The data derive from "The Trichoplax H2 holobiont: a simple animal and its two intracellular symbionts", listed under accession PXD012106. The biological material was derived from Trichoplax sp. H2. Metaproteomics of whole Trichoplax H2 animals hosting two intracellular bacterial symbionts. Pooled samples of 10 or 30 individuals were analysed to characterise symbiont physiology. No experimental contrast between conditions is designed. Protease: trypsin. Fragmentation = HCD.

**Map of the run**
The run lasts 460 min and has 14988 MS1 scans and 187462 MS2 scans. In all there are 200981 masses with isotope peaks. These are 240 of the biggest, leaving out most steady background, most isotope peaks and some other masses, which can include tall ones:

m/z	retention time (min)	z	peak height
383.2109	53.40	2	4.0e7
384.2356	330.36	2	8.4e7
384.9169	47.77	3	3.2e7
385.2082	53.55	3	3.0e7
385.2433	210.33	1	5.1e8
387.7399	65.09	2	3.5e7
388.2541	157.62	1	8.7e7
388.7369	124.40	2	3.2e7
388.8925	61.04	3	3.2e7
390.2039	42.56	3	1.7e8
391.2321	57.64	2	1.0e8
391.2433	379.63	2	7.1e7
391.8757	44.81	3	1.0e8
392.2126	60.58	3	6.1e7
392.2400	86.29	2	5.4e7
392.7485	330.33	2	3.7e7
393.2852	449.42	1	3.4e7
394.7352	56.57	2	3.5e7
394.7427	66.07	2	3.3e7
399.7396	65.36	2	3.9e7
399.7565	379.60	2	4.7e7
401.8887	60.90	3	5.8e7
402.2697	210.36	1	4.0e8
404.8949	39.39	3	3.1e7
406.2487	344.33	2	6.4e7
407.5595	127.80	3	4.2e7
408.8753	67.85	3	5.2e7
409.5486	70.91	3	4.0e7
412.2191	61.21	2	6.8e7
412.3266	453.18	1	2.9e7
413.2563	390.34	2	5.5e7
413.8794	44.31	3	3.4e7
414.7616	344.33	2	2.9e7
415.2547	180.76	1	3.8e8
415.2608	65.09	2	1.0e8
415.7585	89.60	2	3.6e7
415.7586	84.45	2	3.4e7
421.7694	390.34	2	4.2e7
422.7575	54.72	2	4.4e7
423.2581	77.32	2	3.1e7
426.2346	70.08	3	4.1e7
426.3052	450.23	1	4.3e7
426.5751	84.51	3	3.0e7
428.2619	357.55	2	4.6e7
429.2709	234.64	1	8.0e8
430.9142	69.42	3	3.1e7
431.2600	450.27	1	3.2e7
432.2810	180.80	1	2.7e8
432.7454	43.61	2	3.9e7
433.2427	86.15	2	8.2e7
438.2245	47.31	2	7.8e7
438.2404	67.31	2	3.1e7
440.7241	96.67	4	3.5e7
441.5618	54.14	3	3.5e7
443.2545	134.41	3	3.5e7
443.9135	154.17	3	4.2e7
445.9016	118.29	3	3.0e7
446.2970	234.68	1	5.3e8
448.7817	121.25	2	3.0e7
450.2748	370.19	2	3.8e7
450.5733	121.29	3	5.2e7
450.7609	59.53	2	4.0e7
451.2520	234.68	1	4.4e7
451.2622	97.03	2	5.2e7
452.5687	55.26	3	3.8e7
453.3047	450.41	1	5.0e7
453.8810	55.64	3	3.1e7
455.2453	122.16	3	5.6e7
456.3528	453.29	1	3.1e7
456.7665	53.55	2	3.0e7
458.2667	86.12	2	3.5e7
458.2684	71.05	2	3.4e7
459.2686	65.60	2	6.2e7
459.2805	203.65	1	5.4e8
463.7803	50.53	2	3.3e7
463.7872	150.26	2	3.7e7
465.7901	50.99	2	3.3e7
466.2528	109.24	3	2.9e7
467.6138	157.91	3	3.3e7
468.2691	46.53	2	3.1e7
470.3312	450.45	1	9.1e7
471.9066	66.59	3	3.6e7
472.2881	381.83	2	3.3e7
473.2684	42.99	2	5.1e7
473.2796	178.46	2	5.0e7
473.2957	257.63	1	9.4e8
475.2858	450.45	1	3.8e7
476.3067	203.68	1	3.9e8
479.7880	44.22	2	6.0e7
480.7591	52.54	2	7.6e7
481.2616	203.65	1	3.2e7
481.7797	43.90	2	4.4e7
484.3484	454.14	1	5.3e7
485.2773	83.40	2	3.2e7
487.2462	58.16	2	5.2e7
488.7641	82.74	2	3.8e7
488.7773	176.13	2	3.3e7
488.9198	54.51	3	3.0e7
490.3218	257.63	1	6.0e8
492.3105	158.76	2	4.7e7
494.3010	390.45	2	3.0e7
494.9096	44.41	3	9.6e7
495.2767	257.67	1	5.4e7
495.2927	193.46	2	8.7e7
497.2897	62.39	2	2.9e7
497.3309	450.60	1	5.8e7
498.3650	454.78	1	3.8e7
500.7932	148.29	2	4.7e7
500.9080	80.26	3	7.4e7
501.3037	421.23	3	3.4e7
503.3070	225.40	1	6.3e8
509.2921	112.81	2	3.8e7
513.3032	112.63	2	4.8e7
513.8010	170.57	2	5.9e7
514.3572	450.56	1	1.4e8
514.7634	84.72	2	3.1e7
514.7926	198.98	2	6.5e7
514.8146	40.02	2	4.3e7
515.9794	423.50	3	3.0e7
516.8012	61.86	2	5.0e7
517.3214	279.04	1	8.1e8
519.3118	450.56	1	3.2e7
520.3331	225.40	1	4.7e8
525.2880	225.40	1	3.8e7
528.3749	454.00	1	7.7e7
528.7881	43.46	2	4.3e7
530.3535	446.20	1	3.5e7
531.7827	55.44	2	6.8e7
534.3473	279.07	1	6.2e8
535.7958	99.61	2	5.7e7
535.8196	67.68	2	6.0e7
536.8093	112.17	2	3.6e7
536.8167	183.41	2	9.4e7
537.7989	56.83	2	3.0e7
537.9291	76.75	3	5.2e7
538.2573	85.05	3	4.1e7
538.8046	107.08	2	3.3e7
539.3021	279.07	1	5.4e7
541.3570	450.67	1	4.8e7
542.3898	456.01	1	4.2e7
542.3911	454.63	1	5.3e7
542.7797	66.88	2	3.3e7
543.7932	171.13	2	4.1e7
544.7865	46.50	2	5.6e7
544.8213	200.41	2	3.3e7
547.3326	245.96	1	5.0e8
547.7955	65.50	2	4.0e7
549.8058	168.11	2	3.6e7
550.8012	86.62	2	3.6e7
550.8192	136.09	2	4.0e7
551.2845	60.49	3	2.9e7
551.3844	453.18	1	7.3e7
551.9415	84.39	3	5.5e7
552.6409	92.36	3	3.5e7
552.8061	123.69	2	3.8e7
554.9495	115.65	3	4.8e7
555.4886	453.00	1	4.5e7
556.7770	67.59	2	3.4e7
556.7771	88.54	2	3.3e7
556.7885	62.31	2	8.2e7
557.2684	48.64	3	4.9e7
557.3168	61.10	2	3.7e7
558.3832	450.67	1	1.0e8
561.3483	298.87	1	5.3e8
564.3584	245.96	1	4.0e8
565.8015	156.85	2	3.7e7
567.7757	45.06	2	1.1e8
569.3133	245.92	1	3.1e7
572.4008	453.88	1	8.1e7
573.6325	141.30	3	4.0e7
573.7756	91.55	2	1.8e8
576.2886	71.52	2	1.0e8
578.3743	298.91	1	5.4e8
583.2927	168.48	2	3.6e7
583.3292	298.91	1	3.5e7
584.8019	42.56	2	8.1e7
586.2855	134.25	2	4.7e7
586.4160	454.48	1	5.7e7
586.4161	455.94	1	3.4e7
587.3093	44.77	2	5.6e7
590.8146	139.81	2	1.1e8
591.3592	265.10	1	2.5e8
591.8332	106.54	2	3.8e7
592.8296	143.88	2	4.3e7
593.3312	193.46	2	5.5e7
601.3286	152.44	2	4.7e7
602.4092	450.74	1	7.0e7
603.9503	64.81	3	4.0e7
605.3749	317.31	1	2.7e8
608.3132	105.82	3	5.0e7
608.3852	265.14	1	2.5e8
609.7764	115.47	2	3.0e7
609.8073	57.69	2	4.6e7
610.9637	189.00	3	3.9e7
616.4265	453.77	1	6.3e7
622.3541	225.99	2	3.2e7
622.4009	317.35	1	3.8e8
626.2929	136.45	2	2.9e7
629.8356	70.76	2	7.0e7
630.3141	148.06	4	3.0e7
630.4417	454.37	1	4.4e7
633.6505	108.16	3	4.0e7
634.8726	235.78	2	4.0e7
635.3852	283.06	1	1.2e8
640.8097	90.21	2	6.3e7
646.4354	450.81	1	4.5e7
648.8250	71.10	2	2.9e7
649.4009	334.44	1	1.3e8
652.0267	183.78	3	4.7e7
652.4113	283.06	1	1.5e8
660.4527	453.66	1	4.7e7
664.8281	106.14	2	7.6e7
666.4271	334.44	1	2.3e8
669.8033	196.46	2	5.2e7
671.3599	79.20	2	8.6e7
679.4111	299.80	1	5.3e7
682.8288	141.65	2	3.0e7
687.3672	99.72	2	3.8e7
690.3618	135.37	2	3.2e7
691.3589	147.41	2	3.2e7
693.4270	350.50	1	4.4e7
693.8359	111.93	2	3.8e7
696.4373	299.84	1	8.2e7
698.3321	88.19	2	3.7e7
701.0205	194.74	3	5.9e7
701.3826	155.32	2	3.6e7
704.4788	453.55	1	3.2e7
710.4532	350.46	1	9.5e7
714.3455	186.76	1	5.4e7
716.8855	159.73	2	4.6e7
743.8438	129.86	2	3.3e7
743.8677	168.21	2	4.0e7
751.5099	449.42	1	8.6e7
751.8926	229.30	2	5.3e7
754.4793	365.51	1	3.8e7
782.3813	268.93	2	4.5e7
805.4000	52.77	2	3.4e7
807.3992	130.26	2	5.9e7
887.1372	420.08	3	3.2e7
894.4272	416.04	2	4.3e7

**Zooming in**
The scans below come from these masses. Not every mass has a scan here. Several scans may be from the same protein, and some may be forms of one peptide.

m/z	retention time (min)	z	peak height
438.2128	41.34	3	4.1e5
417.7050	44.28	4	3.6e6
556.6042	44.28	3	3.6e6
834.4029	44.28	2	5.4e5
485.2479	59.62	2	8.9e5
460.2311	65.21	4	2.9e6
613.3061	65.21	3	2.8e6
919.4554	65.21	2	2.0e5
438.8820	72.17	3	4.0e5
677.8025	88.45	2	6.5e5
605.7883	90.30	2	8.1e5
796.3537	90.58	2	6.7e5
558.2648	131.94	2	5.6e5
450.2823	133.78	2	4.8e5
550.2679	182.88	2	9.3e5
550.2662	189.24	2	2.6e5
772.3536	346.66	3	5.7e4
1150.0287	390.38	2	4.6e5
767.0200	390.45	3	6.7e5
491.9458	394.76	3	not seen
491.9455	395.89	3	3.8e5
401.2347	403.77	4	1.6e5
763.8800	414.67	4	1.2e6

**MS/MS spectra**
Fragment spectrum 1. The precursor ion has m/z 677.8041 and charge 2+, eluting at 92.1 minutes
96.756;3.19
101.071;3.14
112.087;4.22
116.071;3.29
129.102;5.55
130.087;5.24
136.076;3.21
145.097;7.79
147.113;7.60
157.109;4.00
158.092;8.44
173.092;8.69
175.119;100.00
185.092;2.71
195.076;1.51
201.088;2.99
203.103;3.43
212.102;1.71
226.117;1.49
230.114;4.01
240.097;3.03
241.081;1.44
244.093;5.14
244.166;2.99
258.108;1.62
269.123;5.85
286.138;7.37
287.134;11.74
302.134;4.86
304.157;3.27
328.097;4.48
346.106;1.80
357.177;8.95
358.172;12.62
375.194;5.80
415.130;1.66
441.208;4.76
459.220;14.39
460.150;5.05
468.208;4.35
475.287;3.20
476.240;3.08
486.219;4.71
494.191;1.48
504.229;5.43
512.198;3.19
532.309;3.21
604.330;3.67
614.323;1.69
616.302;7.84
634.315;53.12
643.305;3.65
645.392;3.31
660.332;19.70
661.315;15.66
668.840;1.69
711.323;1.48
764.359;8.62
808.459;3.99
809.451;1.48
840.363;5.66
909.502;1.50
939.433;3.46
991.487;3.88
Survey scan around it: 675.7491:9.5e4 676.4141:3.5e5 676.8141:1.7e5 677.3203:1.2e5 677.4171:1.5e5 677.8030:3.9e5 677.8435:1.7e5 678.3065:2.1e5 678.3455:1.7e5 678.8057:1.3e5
Rank 1: ESM[Oxidation]NIC[Carbamidomethyl]ETNLK 0.85 / something unlisted 0.15
Source protein: MAGUK p55 subfamily member 2 (TRIADDRAFT_63748, B3RRY4, Trichoplax adhaerens)
What each peak is: y1-18 = 129.102, y1-17 = 130.087, y1 = 147.113, b3-18 = 346.106, b4-18 = 460.150, y4 = 475.287, y5 = 604.330, y6 = 764.359, y8 = 991.487
Probably co-isolated: QESTTYIANTVK [z=2] - b2 = 258.108, y5 = 532.309, y6 = 645.392, y7 = 808.459, y8 = 909.502

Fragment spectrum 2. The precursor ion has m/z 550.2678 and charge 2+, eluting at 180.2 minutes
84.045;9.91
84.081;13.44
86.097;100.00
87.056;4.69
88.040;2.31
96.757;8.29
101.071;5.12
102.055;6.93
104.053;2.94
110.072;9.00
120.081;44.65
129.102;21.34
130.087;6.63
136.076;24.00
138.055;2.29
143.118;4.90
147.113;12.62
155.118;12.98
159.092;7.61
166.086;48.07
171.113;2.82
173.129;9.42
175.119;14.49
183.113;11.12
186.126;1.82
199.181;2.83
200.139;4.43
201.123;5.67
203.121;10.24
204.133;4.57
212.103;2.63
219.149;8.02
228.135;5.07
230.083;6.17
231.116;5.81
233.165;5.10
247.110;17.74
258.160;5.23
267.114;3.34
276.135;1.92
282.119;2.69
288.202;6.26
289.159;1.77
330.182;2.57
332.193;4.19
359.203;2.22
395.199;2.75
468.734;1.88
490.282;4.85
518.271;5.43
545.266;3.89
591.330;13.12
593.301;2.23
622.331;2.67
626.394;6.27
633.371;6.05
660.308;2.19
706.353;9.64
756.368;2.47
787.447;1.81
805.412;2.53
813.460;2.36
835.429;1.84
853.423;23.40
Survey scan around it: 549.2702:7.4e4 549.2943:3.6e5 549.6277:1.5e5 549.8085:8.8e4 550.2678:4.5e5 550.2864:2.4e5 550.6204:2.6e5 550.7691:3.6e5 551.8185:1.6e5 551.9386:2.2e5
Rank 1: VM[Oxidation]FDTAMLR 0.99
Source protein: Histidine kinase/HSP90-like ATPase domain-containing protein (TRIADDRAFT_64388, B3SC78, Trichoplax adhaerens)
What each peak is: immonium L/I = 86.097, immonium D = 88.040, immonium M = 104.053, immonium F = 120.081, y1 = 175.119, b2-64 = 183.113, b2 = 247.110, y2 = 288.202, b3-64 = 330.182, y4 = 490.282, precursor-64^2+ = 518.271, y5 = 591.330, y6 = 706.353, y7-18 = 835.429, y7 = 853.423
Probably co-isolated: GSHLINLGTYNFGAGK [z=3] - y1 = 147.113, y2 = 204.133, b3 = 282.119, y4 = 332.193, y6 = 593.301, b6 = 622.331, y7 = 756.368

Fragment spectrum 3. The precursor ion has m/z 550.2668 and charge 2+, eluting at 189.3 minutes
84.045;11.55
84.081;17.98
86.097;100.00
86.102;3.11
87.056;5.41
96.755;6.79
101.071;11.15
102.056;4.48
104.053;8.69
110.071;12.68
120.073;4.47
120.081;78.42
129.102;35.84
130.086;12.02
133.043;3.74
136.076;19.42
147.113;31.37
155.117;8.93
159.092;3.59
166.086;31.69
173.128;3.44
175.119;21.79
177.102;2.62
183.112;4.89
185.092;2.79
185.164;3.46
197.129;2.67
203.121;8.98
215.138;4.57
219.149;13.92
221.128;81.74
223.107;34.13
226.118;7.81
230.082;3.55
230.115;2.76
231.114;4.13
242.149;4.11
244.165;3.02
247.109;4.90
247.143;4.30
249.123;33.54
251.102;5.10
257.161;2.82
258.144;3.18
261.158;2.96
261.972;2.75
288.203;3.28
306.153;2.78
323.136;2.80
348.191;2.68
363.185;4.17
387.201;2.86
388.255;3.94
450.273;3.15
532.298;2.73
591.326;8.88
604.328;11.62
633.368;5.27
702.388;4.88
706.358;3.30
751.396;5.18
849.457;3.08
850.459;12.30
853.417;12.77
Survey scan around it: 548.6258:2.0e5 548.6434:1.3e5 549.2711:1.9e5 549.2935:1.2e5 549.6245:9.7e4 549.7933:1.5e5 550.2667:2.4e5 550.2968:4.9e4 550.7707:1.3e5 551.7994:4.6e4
Same precursor as scan 2, but 9 min later. Shared peaks include scan 2's b2, y1, y2, y5, y6 and y7.
Rank 1: VM[Oxidation]FDTAMLR 0.99
Source protein: Histidine kinase/HSP90-like ATPase domain-containing protein (TRIADDRAFT_64388, B3SC78, Trichoplax adhaerens)
What each peak is: immonium L/I = 86.097, immonium M = 104.053, immonium F = 120.081, y1 = 175.119, b2-64 = 183.112, b2 = 247.109, y2 = 288.203, y5 = 591.326, y6 = 706.358, y7 = 853.417

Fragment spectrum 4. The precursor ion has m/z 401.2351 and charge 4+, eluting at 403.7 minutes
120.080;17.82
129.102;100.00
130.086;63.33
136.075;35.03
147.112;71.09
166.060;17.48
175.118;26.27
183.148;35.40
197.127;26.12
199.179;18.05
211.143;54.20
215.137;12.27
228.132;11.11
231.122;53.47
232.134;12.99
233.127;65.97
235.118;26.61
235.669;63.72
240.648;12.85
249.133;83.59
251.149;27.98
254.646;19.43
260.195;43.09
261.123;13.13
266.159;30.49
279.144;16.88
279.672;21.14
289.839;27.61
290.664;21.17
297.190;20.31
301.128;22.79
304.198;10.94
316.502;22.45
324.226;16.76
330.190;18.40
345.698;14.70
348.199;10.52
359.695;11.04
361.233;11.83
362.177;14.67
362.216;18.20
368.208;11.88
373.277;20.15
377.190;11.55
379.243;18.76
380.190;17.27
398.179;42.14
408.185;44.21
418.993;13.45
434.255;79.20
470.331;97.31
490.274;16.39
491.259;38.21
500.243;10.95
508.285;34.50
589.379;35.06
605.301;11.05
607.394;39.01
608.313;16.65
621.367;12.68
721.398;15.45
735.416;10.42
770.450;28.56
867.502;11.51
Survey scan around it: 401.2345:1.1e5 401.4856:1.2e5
Rank 1: KHLEINPYHPLIK 0.99
Source protein: Histidine kinase/HSP90-like ATPase domain-containing protein (TRIADDRAFT_64388, B3SC78, Trichoplax adhaerens)
What each peak is: y1-18 = 129.102, y1-17 = 130.086, immonium Y = 136.075, y1 = 147.112, internal PL-28 = 183.148, internal PL = 211.143, internal IN = 228.132, internal PY-28 = 233.127, internal HP = 235.118, y4^2+ = 235.669, b2-17 = 249.133, internal HL = 251.149, b4^2+ = 254.646, y2 = 260.195, internal PY = 261.123, b2 = 266.159, y7^3+ = 289.839, internal YH = 301.128, y5^2+ = 304.198, internal PLI = 324.226, internal HPL = 348.199, b6-17^2+ = 359.695, b3-18 = 361.233, internal HLE-18 = 362.177, b3-17 = 362.216, b6^2+ = 368.208, y3 = 373.277, b3 = 379.243, internal HLE = 380.190, internal PYH = 398.179, y7^2+ = 434.255, y4 = 470.331, b4-18 = 490.274, b4-17 = 491.259, b4 = 508.285, y5 = 607.394, internal PYHPL = 608.313, b5 = 621.367, internal PYHPLI = 721.398, b6 = 735.416, y6 = 770.450, y7 = 867.502

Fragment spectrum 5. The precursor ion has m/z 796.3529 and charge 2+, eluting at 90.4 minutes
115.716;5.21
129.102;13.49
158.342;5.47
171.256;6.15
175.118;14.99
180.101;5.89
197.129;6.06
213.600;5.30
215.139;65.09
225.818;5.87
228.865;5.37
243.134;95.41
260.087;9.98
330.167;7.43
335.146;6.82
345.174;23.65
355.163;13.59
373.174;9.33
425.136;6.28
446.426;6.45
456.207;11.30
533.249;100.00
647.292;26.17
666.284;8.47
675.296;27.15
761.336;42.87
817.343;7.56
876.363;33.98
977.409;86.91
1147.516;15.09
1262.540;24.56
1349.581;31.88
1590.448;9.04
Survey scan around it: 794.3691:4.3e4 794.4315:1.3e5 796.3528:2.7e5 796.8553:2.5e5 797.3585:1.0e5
Rank 1: no reliable match

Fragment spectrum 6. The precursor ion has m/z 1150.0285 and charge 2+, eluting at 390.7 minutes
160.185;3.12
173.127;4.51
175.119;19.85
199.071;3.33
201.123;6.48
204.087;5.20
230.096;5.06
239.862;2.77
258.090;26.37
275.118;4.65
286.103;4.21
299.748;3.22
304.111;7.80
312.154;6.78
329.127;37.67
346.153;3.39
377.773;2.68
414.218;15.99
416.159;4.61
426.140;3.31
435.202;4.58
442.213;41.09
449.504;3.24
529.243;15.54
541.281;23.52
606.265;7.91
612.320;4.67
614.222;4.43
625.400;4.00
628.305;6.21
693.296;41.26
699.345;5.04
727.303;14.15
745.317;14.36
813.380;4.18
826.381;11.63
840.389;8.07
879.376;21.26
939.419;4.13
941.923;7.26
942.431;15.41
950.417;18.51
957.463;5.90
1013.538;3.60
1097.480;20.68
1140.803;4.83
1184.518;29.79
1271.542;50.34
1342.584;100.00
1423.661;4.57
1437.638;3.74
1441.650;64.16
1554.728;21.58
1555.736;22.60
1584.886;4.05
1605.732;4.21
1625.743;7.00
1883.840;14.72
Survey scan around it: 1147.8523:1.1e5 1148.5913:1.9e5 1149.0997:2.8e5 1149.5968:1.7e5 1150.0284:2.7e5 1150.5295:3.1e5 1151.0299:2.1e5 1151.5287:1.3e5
Rank 1: LSESPC[Carbamidomethyl]ALVASSFAWSGNMER 0.99
Source protein: Histidine kinase/HSP90-like ATPase domain-containing protein (TRIADDRAFT_64388, B3SC78, Trichoplax adhaerens)
What each peak is: a2 = 173.127, y1 = 175.119, b2 = 201.123, internal PC[Carbamidomethyl]-28 = 230.096, internal PC[Carbamidomethyl] = 258.090, internal SES-18 = 286.103, internal SES = 304.111, b3-18 = 312.154, internal PC[Carbamidomethyl]A = 329.127, internal SPC[Carbamidomethyl]A = 416.159, y3 = 435.202, internal PC[Carbamidomethyl]AL = 442.213, internal PC[Carbamidomethyl]ALV = 541.281, y5 = 606.265, internal PC[Carbamidomethyl]ALVA = 612.320, y6 = 693.296, b7-18 = 727.303, b7 = 745.317, y15^2+ = 813.380, b8-18 = 840.389, y7 = 879.376, y17^2+ = 941.923, y17^2+ isotope = 942.431, y8 = 950.417, b9 = 957.463, y9 = 1097.480, y10 = 1184.518, y11 = 1271.542, y12 = 1342.584, y13-18 = 1423.661, y13 = 1441.650, y14 = 1554.728, y14 isotope = 1555.736, y15 = 1625.743

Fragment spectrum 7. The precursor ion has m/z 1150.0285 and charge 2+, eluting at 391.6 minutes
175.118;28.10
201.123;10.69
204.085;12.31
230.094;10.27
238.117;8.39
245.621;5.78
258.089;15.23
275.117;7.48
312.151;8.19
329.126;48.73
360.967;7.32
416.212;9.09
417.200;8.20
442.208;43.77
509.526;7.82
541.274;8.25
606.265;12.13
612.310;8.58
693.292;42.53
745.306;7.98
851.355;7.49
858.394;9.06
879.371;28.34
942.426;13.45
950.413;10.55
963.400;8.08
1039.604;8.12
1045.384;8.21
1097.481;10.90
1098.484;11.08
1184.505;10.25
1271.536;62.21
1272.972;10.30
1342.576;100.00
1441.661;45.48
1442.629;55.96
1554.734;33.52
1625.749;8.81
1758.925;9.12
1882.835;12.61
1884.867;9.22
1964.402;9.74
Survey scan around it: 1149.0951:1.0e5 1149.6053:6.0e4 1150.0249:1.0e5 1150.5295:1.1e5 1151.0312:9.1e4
The same precursor as scan 6. Recurring here: scan 6's y8, y9, y10, y11, y12, y13, y14 and y15.
Rank 1: LSESPC[Carbamidomethyl]ALVASSFAWSGNMER 0.99
Source protein: Histidine kinase/HSP90-like ATPase domain-containing protein (TRIADDRAFT_64388, B3SC78, Trichoplax adhaerens)
What each peak is: y1 = 175.118, b2 = 201.123, internal PC[Carbamidomethyl]-28 = 230.094, internal PC[Carbamidomethyl] = 258.089, b3-18 = 312.151, internal PC[Carbamidomethyl]A = 329.126, b4 = 417.200, internal PC[Carbamidomethyl]AL = 442.208, internal PC[Carbamidomethyl]ALV = 541.274, y5 = 606.265, internal PC[Carbamidomethyl]ALVA = 612.310, y6 = 693.292, b7 = 745.306, b8 = 858.394, y7 = 879.371, y8 = 950.413, y9 = 1097.481, y9 isotope = 1098.484, y10 = 1184.505, y11 = 1271.536, y12 = 1342.576, y13 = 1441.661, y14 = 1554.734, y15 = 1625.749, y17 = 1882.835

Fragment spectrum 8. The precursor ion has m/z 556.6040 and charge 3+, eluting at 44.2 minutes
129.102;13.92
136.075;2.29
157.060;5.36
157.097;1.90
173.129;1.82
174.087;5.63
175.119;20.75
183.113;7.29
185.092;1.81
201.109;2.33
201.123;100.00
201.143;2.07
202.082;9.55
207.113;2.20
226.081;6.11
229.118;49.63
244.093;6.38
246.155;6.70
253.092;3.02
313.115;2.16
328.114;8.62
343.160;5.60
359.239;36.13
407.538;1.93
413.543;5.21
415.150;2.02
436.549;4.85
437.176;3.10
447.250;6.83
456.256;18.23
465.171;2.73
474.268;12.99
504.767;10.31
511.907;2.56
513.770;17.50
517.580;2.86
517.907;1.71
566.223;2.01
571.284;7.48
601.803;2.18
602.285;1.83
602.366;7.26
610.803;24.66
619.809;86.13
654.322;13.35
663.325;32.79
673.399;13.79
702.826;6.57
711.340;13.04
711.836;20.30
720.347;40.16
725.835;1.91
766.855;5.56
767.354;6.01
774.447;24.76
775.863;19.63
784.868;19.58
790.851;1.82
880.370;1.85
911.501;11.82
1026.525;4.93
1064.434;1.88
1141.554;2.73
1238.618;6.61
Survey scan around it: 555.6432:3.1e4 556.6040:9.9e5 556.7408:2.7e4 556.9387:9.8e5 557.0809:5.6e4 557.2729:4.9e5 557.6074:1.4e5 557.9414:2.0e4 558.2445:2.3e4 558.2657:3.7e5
Rank 1: VENSPDDHTAKDIAR 0.99
Source protein: Histidine kinase/HSP90-like ATPase domain-containing protein (TRIADDRAFT_64388, B3SC78, Trichoplax adhaerens)
What each peak is: internal SP-28 = 157.097, internal NS-28 = 174.087, y1 = 175.119, internal SP = 185.092, a2 = 201.123, internal NS = 202.082, internal EN-18 = 226.081, b2 = 229.118, internal EN = 244.093, y2 = 246.155, internal DH = 253.092, internal PDD = 328.114, b3 = 343.160, y3 = 359.239, y8-18^2+ = 447.250, y8^2+ = 456.256, internal PDDH = 465.171, y4 = 474.268, y9-18^2+ = 504.767, y9^2+ = 513.770, internal PDDHT = 566.223, y10^2+ = 571.284, y5 = 602.366, y11-18^2+ = 610.803, y11^2+ = 619.809, y12-18^2+ = 654.322, y12^2+ = 663.325, y6 = 673.399, b13-18^2+ = 702.826, y13-18^2+ = 711.340, b13^2+ = 711.836, y13^2+ = 720.347, y7 = 774.447, y14-18^2+ = 775.863, y14^2+ = 784.868, y8 = 911.501, y9 = 1026.525, y10 = 1141.554, y11 = 1238.618

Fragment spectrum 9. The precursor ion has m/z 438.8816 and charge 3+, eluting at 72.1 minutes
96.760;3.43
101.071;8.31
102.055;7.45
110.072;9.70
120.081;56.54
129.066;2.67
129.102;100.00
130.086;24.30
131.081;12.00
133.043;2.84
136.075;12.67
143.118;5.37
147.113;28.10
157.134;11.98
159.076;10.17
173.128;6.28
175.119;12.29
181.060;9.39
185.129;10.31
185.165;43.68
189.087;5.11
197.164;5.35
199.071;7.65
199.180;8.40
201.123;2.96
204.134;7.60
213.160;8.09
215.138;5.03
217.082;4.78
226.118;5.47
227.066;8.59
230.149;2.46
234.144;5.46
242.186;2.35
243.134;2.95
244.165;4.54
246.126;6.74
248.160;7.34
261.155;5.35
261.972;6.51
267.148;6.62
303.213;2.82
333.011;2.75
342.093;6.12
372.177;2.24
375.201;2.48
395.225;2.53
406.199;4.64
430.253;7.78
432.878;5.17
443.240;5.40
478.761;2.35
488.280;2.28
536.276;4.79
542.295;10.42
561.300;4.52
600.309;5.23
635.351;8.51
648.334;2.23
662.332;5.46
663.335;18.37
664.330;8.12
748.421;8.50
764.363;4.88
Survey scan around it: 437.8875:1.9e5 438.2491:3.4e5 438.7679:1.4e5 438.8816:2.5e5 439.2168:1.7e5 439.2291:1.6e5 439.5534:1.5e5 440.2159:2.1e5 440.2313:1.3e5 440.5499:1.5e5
Rank 1: QDDANTKFFTK 0.99
Source protein: Histidine kinase/HSP90-like ATPase domain-containing protein (TRIADDRAFT_64388, B3SC78, Trichoplax adhaerens)
What each peak is: a1 = 101.071, immonium F = 120.081, y1-18 = 129.102, y1-17 = 130.086, y1 = 147.113, b2-17 = 227.066, y2-18 = 230.149, y2 = 248.160, b3-17 = 342.093, y3 = 395.225, precursor-18^3+ = 432.878, y7^2+ = 443.240, y8^2+ = 478.761, y9^2+ = 536.276, y4 = 542.295

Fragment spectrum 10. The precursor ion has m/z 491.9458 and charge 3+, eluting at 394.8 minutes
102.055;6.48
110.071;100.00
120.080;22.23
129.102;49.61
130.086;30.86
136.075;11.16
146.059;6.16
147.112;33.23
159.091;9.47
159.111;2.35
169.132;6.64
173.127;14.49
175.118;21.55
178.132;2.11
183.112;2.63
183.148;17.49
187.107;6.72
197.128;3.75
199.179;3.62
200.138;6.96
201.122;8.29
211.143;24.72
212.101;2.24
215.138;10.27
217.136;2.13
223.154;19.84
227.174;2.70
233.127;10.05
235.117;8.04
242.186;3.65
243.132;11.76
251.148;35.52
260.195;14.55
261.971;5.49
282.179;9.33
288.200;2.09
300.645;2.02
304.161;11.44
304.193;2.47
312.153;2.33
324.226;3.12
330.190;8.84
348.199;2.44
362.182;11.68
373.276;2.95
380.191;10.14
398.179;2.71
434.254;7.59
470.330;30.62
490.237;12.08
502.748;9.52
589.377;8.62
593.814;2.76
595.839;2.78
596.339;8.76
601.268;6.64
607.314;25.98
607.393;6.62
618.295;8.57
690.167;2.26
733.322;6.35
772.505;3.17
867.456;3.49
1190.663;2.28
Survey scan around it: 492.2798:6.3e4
Compared with scan 4, the neutral mass is about 128.10 Da lighter. Recurring here: that scan's y1, y2, y3, y4, y5 and y7^2+. Moved by the same mass, divided by the ion's charge: scan 4's b3 to 251.148 (b2 here), b4 to 380.191 (b3 here), b6 to 607.314 (b5 here), b6^2+ to 304.161 (b5^2+ here).
Rank 1: HLEINPYHPLIK 0.99
Source protein: Histidine kinase/HSP90-like ATPase domain-containing protein (TRIADDRAFT_64388, B3SC78, Trichoplax adhaerens)
What each peak is: immonium E = 102.055, immonium H = 110.071, y1-18 = 129.102, y1-17 = 130.086, immonium Y = 136.075, y1 = 147.112, internal PL-28 = 183.148, internal LI-28 = 199.179, internal PL = 211.143, internal NP = 212.101, internal LE-28 = 215.138, a2 = 223.154, internal LI = 227.174, internal HP = 235.117, y2-18 = 242.186, internal LE = 243.132, b2 = 251.148, y2 = 260.195, b5^2+ = 304.161, internal PLI = 324.226, internal HPL = 348.199, b3-18 = 362.182, y3 = 373.276, b3 = 380.191, internal PYH = 398.179, y7^2+ = 434.254, y4 = 470.330, b8^2+ = 502.748, b5 = 607.314, y5 = 607.393

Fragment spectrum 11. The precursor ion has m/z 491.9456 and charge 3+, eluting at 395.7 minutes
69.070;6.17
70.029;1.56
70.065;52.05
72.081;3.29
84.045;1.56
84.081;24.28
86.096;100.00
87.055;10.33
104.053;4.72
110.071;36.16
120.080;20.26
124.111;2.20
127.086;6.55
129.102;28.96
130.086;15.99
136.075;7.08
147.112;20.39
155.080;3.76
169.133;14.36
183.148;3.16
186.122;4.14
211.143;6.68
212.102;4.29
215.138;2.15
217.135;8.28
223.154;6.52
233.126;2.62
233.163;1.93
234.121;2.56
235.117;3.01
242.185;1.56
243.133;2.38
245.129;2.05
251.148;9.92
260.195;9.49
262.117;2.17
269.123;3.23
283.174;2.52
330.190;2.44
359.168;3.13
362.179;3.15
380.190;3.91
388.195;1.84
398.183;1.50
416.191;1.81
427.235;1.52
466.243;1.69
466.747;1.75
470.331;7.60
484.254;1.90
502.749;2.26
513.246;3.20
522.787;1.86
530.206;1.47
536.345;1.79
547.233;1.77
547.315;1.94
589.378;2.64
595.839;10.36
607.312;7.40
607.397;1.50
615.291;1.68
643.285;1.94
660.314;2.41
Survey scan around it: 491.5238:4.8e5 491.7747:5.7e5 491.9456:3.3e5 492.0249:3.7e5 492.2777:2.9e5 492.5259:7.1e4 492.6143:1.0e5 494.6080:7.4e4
The same precursor as scan 10. The peaks in common include that scan's b2, b3, b5, b8^2+, y1, y2 and y4.
Rank 1: HLEINPYHPLIK 0.99
Source protein: Histidine kinase/HSP90-like ATPase domain-containing protein (TRIADDRAFT_64388, B3SC78, Trichoplax adhaerens)
What each peak is: immonium P = 70.065, immonium E-18 = 84.045, immonium K-17 = 84.081, immonium L/I = 86.096, immonium N = 87.055, immonium H = 110.071, y1-18 = 129.102, y1-17 = 130.086, immonium Y = 136.075, y1 = 147.112, internal PL-28 = 183.148, internal PL = 211.143, internal NP = 212.102, internal LE-28 = 215.138, a2 = 223.154, internal HP = 235.117, y2-18 = 242.185, internal LE = 243.133, b2 = 251.148, y2 = 260.195, b3-18 = 362.179, b3 = 380.190, internal PYH = 398.183, y4 = 470.331, b8^2+ = 502.749, b5 = 607.312

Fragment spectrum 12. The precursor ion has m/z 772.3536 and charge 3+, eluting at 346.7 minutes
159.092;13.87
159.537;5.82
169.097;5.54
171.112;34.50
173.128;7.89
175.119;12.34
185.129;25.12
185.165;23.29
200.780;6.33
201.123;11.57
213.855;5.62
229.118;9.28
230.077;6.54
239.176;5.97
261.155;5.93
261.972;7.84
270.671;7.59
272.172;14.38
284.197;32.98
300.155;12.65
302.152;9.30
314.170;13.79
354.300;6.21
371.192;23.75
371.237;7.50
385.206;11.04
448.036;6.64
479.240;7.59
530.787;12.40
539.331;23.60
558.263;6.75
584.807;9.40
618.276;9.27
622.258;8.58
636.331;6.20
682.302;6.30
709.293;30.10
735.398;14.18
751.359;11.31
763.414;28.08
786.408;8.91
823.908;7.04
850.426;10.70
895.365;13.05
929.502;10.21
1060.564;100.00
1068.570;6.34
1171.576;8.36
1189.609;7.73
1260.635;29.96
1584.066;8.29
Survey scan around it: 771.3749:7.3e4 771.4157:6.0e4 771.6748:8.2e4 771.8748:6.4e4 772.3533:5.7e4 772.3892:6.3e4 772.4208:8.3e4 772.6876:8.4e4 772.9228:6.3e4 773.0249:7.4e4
Against scan 6, this peptide measures about 16.00 Da heavier. Recurring here: scan 6's b2 and y1. Shifted by that mass: scan 6's y5 to 622.258, y6 to 709.293, y7 to 895.365.
Rank 1: LSESPC[Carbamidomethyl]ALVASSFAWSGNM[Oxidation]ER 0.90
Source protein: Histidine kinase/HSP90-like ATPase domain-containing protein (TRIADDRAFT_64388, B3SC78, Trichoplax adhaerens)
What each peak is: immonium W = 159.092, a2 = 173.128, y1 = 175.119, b2 = 201.123, y5-64 = 558.263, y5 = 622.258, y6 = 709.293, y7 = 895.365
Probably co-isolated: VALAEPLVDFVDQK [z=2] - b2 = 171.112, b3 = 284.197, y5 = 636.331, y6 = 751.359, y7 = 850.426, y9 = 1060.564, y10 = 1189.609

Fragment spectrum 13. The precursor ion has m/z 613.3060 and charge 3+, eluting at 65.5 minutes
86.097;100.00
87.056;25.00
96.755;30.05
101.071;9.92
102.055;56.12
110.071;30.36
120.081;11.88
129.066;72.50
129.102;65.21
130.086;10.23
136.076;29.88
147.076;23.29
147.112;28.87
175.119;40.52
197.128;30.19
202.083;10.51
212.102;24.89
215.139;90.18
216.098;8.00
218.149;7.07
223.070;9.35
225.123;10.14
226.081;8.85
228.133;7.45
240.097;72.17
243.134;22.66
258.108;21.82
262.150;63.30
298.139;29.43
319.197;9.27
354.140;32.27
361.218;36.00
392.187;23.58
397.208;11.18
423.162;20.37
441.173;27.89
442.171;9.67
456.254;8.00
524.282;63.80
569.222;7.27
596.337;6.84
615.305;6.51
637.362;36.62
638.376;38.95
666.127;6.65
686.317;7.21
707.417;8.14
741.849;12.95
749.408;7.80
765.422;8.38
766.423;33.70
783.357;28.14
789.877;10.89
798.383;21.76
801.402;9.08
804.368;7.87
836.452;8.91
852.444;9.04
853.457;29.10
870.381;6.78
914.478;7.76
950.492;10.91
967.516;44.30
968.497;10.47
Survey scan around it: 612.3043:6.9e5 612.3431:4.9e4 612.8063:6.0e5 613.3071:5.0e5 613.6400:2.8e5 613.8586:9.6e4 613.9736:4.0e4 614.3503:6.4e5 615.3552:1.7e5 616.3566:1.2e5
Rank 1: ELLNRVENSPDDHTAK 0.99
Source protein: Histidine kinase/HSP90-like ATPase domain-containing protein (TRIADDRAFT_64388, B3SC78, Trichoplax adhaerens)
What each peak is: immonium L/I = 86.097, immonium N = 87.056, a1 = 102.055, immonium H = 110.071, y1-18 = 129.102, y1-17 = 130.086, y1 = 147.112, a2 = 215.139, y2 = 218.149, b2-18 = 225.123, b2 = 243.134, y3 = 319.197, internal DHT = 354.140, y7^2+ = 392.187, y4 = 456.254, y6 = 686.317, b6-18 = 707.417, y13^2+ = 741.849, y7 = 783.357, y14-17^2+ = 789.877, y14^2+ = 798.383, b7-18 = 836.452, y8 = 870.381, b8-18 = 950.492
Probably co-isolated: EQNSQIYVSR [z=2] - y1 = 175.119, b2 = 258.108, y2 = 262.150, y3 = 361.218, y4 = 524.282, y5 = 637.362, y6 = 765.422

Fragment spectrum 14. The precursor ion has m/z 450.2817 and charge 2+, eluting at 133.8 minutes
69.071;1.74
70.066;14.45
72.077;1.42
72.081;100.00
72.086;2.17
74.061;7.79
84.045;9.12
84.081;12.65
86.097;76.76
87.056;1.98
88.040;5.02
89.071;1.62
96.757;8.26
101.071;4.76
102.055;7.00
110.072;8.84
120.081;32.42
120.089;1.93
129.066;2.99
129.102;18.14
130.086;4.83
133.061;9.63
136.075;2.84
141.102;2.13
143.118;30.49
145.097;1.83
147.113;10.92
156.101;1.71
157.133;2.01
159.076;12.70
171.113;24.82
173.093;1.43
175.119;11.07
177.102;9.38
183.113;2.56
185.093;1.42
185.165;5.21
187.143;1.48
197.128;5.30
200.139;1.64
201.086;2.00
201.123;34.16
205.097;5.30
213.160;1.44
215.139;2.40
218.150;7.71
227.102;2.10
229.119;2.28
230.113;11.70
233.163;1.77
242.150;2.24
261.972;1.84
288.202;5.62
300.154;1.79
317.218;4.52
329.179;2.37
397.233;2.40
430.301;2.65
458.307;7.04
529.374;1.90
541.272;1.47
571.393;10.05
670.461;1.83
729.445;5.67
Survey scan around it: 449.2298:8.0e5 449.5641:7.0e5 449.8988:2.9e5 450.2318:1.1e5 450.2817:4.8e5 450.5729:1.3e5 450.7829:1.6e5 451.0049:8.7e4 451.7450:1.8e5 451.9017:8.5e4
Rank 1: VAAEVLGIK 0.99
Source protein: Ras-related protein Rab-28 (TRIADDRAFT_58528, B3S2Y3, Trichoplax adhaerens)
What each peak is: immonium V = 72.081, immonium E-18 = 84.045, immonium K-17 = 84.081, immonium L/I = 86.097, immonium E = 102.055, y1-18 = 129.102, y1-17 = 130.086, a2 = 143.118, y1 = 147.113, b2 = 171.113, internal AE-28 = 173.093, internal VL-28 = 185.165, internal AE = 201.086, internal EV-28 = 201.123, internal VL = 213.160, internal EV = 229.119, b3 = 242.150, internal AEV = 300.154, y3 = 317.218, y4 = 430.301, y5 = 529.374, y7 = 729.445

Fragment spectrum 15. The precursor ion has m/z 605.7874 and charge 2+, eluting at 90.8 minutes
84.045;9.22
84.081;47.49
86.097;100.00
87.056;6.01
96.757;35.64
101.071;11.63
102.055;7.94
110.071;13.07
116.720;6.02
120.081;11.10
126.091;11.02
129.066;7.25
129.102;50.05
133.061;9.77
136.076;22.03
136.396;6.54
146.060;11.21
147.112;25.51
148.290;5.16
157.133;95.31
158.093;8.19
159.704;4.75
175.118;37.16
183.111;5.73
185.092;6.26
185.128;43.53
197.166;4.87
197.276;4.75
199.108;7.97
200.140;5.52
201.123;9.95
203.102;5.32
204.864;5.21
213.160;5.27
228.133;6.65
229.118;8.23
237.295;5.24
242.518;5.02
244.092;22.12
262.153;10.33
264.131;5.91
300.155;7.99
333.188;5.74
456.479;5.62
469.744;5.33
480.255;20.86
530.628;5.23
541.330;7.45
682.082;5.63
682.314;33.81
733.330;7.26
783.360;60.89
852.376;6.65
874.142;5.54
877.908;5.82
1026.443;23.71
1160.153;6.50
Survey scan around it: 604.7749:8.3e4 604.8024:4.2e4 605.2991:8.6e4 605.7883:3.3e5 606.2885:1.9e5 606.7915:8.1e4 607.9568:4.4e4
Rank 1: ALDQTSDFASR 0.99
Source protein: Histidine kinase/HSP90-like ATPase domain-containing protein (TRIADDRAFT_64388, B3SC78, Trichoplax adhaerens)
What each peak is: immonium Q-17 = 84.045, immonium L/I = 86.097, immonium Q = 101.071, immonium F = 120.081, a2 = 157.133, y1-17 = 158.093, y1 = 175.118, b2 = 185.128, internal LD-28 = 201.123, internal LD = 229.118, internal DQ = 244.092, y2 = 262.153, b3 = 300.155, y3 = 333.188, y4 = 480.255, y6 = 682.314, y7 = 783.360, y9 = 1026.443

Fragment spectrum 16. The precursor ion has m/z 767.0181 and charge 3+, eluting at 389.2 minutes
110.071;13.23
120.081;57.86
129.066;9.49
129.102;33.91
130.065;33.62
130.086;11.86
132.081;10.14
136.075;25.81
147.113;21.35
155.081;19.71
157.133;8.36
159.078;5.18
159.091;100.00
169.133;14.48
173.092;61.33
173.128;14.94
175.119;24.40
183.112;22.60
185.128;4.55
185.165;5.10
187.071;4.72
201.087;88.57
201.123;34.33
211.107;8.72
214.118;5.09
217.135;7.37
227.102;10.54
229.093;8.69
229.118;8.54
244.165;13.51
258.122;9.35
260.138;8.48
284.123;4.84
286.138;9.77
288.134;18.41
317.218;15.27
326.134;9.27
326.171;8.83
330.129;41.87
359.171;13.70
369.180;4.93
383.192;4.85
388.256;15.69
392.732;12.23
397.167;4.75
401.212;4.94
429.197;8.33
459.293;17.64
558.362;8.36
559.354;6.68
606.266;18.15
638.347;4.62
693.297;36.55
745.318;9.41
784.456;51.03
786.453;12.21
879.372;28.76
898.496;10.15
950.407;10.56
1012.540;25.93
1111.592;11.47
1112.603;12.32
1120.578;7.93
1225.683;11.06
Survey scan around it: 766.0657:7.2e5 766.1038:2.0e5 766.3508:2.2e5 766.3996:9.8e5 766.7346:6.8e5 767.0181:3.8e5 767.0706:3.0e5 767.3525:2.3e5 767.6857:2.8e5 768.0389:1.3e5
Same neutral mass as scan 6, in a different charge state, but 2 min earlier. The peaks in common include scan 6's b2, b7, y1, y5, y6, y7 and y8.
Rank 1: LSESPC[Carbamidomethyl]ALVASSFAWSGNMER 0.90
Source protein: Histidine kinase/HSP90-like ATPase domain-containing protein (TRIADDRAFT_64388, B3SC78, Trichoplax adhaerens)
What each peak is: immonium F = 120.081, immonium W = 159.091, a2 = 173.128, y1 = 175.119, b2-18 = 183.112, b2 = 201.123, y5 = 606.266, y6 = 693.297, b7 = 745.318, y7 = 879.372, y8 = 950.407

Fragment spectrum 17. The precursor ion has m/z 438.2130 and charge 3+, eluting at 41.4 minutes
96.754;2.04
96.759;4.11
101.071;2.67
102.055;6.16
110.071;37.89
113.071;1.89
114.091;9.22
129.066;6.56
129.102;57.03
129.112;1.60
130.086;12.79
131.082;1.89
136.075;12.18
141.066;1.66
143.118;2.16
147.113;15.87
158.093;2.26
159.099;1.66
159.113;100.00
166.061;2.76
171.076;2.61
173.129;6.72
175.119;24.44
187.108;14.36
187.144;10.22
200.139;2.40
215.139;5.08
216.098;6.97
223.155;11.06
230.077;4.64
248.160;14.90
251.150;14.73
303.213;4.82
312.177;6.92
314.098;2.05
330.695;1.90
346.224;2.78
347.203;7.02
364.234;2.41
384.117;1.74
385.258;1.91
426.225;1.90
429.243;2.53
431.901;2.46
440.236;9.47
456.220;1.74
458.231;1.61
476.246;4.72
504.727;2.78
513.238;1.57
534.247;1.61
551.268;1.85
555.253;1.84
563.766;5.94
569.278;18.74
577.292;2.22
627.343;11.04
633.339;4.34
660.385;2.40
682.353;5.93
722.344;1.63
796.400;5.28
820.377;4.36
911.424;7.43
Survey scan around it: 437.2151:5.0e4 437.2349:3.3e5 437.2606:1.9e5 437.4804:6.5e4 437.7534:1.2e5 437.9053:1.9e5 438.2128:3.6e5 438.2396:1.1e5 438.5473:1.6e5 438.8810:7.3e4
Rank 1: SVTNDNIEQHR 0.99
Source protein: Acidic fibroblast growth factor intracellular-binding protein (TRIADDRAFT_59781, B3S6E9, Trichoplax adhaerens)
What each peak is: immonium Q = 101.071, immonium E = 102.055, immonium H = 110.071, immonium R = 129.112, y1-17 = 158.093, a2 = 159.113, y1 = 175.119, b2 = 187.108, internal TN = 216.098, internal ND = 230.077, y2 = 312.177, y3 = 440.236, y7^2+ = 456.220, y8-17^2+ = 504.727, y8^2+ = 513.238, y4-18 = 551.268, y9-17^2+ = 555.253, y9^2+ = 563.766, y4 = 569.278, y5 = 682.353, y6 = 796.400, y7 = 911.424

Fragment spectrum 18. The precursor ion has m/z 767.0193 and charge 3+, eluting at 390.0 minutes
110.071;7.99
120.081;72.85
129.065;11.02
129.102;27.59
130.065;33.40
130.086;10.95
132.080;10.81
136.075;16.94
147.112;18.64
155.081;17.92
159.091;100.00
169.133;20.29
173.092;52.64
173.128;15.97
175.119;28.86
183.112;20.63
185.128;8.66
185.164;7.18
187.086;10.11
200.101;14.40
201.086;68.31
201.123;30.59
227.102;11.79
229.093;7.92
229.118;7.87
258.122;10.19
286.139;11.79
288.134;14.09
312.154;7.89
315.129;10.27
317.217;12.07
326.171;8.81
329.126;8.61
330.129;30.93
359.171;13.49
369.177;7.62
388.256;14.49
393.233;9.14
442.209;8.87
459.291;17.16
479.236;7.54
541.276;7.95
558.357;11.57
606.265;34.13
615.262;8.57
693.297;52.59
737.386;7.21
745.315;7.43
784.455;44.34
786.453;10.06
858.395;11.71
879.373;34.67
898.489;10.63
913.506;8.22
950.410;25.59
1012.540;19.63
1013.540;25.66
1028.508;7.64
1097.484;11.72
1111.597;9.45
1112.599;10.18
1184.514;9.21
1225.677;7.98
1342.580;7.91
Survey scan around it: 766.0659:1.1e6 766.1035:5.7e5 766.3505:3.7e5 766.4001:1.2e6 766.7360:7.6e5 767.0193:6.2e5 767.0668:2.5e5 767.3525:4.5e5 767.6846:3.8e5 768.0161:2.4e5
The same precursor as scan 16. Shared peaks include that scan's b2, b7, y1, y5, y6, y7 and y8.
Rank 1: LSESPC[Carbamidomethyl]ALVASSFAWSGNMER 0.99
Source protein: Histidine kinase/HSP90-like ATPase domain-containing protein (TRIADDRAFT_64388, B3SC78, Trichoplax adhaerens)
What each peak is: immonium F = 120.081, immonium W = 159.091, a2 = 173.128, y1 = 175.119, b2-18 = 183.112, b2 = 201.123, b3-18 = 312.154, internal PC[Carbamidomethyl]A = 329.126, internal PC[Carbamidomethyl]AL = 442.209, internal PC[Carbamidomethyl]ALV = 541.276, y5 = 606.265, y6 = 693.297, b7 = 745.315, b8 = 858.395, y7 = 879.373, y8 = 950.410, b10 = 1028.508, y9 = 1097.484, y10 = 1184.514, y12 = 1342.580

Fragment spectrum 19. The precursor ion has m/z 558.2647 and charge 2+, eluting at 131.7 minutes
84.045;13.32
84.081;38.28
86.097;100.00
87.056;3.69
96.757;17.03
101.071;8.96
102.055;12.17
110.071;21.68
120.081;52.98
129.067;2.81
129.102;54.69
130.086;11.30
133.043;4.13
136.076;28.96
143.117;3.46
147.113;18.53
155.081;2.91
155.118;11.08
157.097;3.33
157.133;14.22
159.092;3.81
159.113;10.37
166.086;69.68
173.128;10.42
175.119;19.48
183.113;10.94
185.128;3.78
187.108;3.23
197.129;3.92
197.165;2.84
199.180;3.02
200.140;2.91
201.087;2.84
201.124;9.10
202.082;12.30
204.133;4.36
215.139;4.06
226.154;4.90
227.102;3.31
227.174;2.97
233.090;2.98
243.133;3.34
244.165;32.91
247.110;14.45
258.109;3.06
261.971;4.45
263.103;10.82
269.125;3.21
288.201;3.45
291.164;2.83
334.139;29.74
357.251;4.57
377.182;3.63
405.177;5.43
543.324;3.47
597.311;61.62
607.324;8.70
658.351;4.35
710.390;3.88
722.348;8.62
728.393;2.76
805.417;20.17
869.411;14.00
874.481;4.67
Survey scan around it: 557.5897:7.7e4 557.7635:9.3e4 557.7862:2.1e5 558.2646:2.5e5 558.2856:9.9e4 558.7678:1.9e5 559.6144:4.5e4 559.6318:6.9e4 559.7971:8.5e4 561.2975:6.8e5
Relative to scan 2, this peptide measures about 15.99 Da heavier. The peaks in common include scan 2's b2, y1 and y2. Moved by the same mass: scan 2's y5 to 607.324, y6 to 722.348, y7 to 869.411.
Rank 1: VM[Oxidation]FDTAM[Oxidation]LR 0.98
Source protein: Histidine kinase/HSP90-like ATPase domain-containing protein (TRIADDRAFT_64388, B3SC78, Trichoplax adhaerens)
What each peak is: immonium L/I = 86.097, immonium F = 120.081, y1 = 175.119, b2-64 = 183.113, b2 = 247.110, y2 = 288.201, y5-64 = 543.324, y5 = 607.324, y6-64 = 658.351, y6 = 722.348, y7-64 = 805.417, y7 = 869.411
Probably co-isolated: FDAAIPGNPGR [z=2] - b2 = 263.103, b3 = 334.139, b4 = 405.177, y6 = 597.311, y7 = 710.390

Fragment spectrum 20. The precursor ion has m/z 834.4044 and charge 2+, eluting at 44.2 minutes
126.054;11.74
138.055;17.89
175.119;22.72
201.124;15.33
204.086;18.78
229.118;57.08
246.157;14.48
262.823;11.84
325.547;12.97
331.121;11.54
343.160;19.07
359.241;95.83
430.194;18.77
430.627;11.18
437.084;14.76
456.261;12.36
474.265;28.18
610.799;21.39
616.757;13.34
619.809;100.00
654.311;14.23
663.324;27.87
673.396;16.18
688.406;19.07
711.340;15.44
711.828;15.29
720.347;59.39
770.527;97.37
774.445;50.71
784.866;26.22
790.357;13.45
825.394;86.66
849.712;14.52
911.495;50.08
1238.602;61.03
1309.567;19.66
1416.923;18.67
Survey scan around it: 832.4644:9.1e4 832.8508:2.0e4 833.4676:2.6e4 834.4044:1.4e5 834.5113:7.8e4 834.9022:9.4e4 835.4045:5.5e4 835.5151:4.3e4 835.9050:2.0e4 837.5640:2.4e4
Same neutral mass as scan 8, in a different charge state and at about the same time. The peaks in common include scan 8's y7, y8, y8^2+, y11, y11^2+, y12^2+, y13^2+ and y14^2+.
Rank 1: VENSPDDHTAKDIAR 0.99
Source protein: Histidine kinase/HSP90-like ATPase domain-containing protein (TRIADDRAFT_64388, B3SC78, Trichoplax adhaerens)
What each peak is: y1 = 175.119, a2 = 201.124, b2 = 229.118, y2 = 246.157, internal ENS = 331.121, b3 = 343.160, y3 = 359.241, b4 = 430.194, y8^2+ = 456.261, y4 = 474.265, y11-18^2+ = 610.799, y11^2+ = 619.809, y12^2+ = 663.324, y6 = 673.396, y13-18^2+ = 711.340, b13^2+ = 711.828, y13^2+ = 720.347, y7 = 774.445, y14^2+ = 784.866, precursor-18^2+ = 825.394, y8 = 911.495, y11 = 1238.602, b12 = 1309.567

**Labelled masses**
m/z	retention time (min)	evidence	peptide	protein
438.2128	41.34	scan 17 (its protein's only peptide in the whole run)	SVTNDNIEQHR	Acidic fibroblast growth factor intracellular-binding protein (B3S6E9) (rests on one peptide)
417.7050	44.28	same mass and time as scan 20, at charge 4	VENSPDDHTAKDIAR	Histidine kinase/HSP90-like ATPase domain-containing protein (B3SC78)
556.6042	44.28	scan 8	VENSPDDHTAKDIAR	Histidine kinase/HSP90-like ATPase domain-containing protein (B3SC78)
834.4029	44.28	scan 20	VENSPDDHTAKDIAR	Histidine kinase/HSP90-like ATPase domain-containing protein (B3SC78)
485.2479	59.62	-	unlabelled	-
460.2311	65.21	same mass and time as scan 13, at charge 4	ELLNRVENSPDDHTAK	Histidine kinase/HSP90-like ATPase domain-containing protein (B3SC78)
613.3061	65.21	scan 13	ELLNRVENSPDDHTAK	Histidine kinase/HSP90-like ATPase domain-containing protein (B3SC78)
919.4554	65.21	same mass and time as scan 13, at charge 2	ELLNRVENSPDDHTAK	Histidine kinase/HSP90-like ATPase domain-containing protein (B3SC78)
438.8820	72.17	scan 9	QDDANTKFFTK	Histidine kinase/HSP90-like ATPase domain-containing protein (B3SC78)
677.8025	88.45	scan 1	ESM[Oxidation]NIC[Carbamidomethyl]ETNLK	MAGUK p55 subfamily member 2 (B3RRY4)
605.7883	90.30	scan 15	ALDQTSDFASR	Histidine kinase/HSP90-like ATPase domain-containing protein (B3SC78)
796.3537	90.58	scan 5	unlabelled	-
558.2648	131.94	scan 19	VM[Oxidation]FDTAM[Oxidation]LR	Histidine kinase/HSP90-like ATPase domain-containing protein (B3SC78)
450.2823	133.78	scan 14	VAAEVLGIK	Ras-related protein Rab-28 (B3S2Y3)
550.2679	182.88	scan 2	VM[Oxidation]FDTAMLR	Histidine kinase/HSP90-like ATPase domain-containing protein (B3SC78)
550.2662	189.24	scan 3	VM[Oxidation]FDTAMLR	Histidine kinase/HSP90-like ATPase domain-containing protein (B3SC78)
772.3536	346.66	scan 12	LSESPC[Carbamidomethyl]ALVASSFAWSGNM[Oxidation]ER	Histidine kinase/HSP90-like ATPase domain-containing protein (B3SC78)
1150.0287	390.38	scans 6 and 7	LSESPC[Carbamidomethyl]ALVASSFAWSGNMER	Histidine kinase/HSP90-like ATPase domain-containing protein (B3SC78)
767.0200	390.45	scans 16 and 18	LSESPC[Carbamidomethyl]ALVASSFAWSGNMER	Histidine kinase/HSP90-like ATPase domain-containing protein (B3SC78)
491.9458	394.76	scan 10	HLEINPYHPLIK	Histidine kinase/HSP90-like ATPase domain-containing protein (B3SC78)
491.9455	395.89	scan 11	HLEINPYHPLIK	Histidine kinase/HSP90-like ATPase domain-containing protein (B3SC78)
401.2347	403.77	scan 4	KHLEINPYHPLIK	Histidine kinase/HSP90-like ATPase domain-containing protein (B3SC78)
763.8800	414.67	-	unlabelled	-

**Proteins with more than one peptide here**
- Scans 2, 3, 4, 6, 7, 8, 9, 10, 11, 12, 13, 15, 16, 18, 19 and 20: 8 peptides of Histidine kinase/HSP90-like ATPase domain-containing protein (TRIADDRAFT_64388, B3SC78, Trichoplax adhaerens). These scans cover residues 520-540, 550-560, 563-604 and 608-618 of its 669 residues.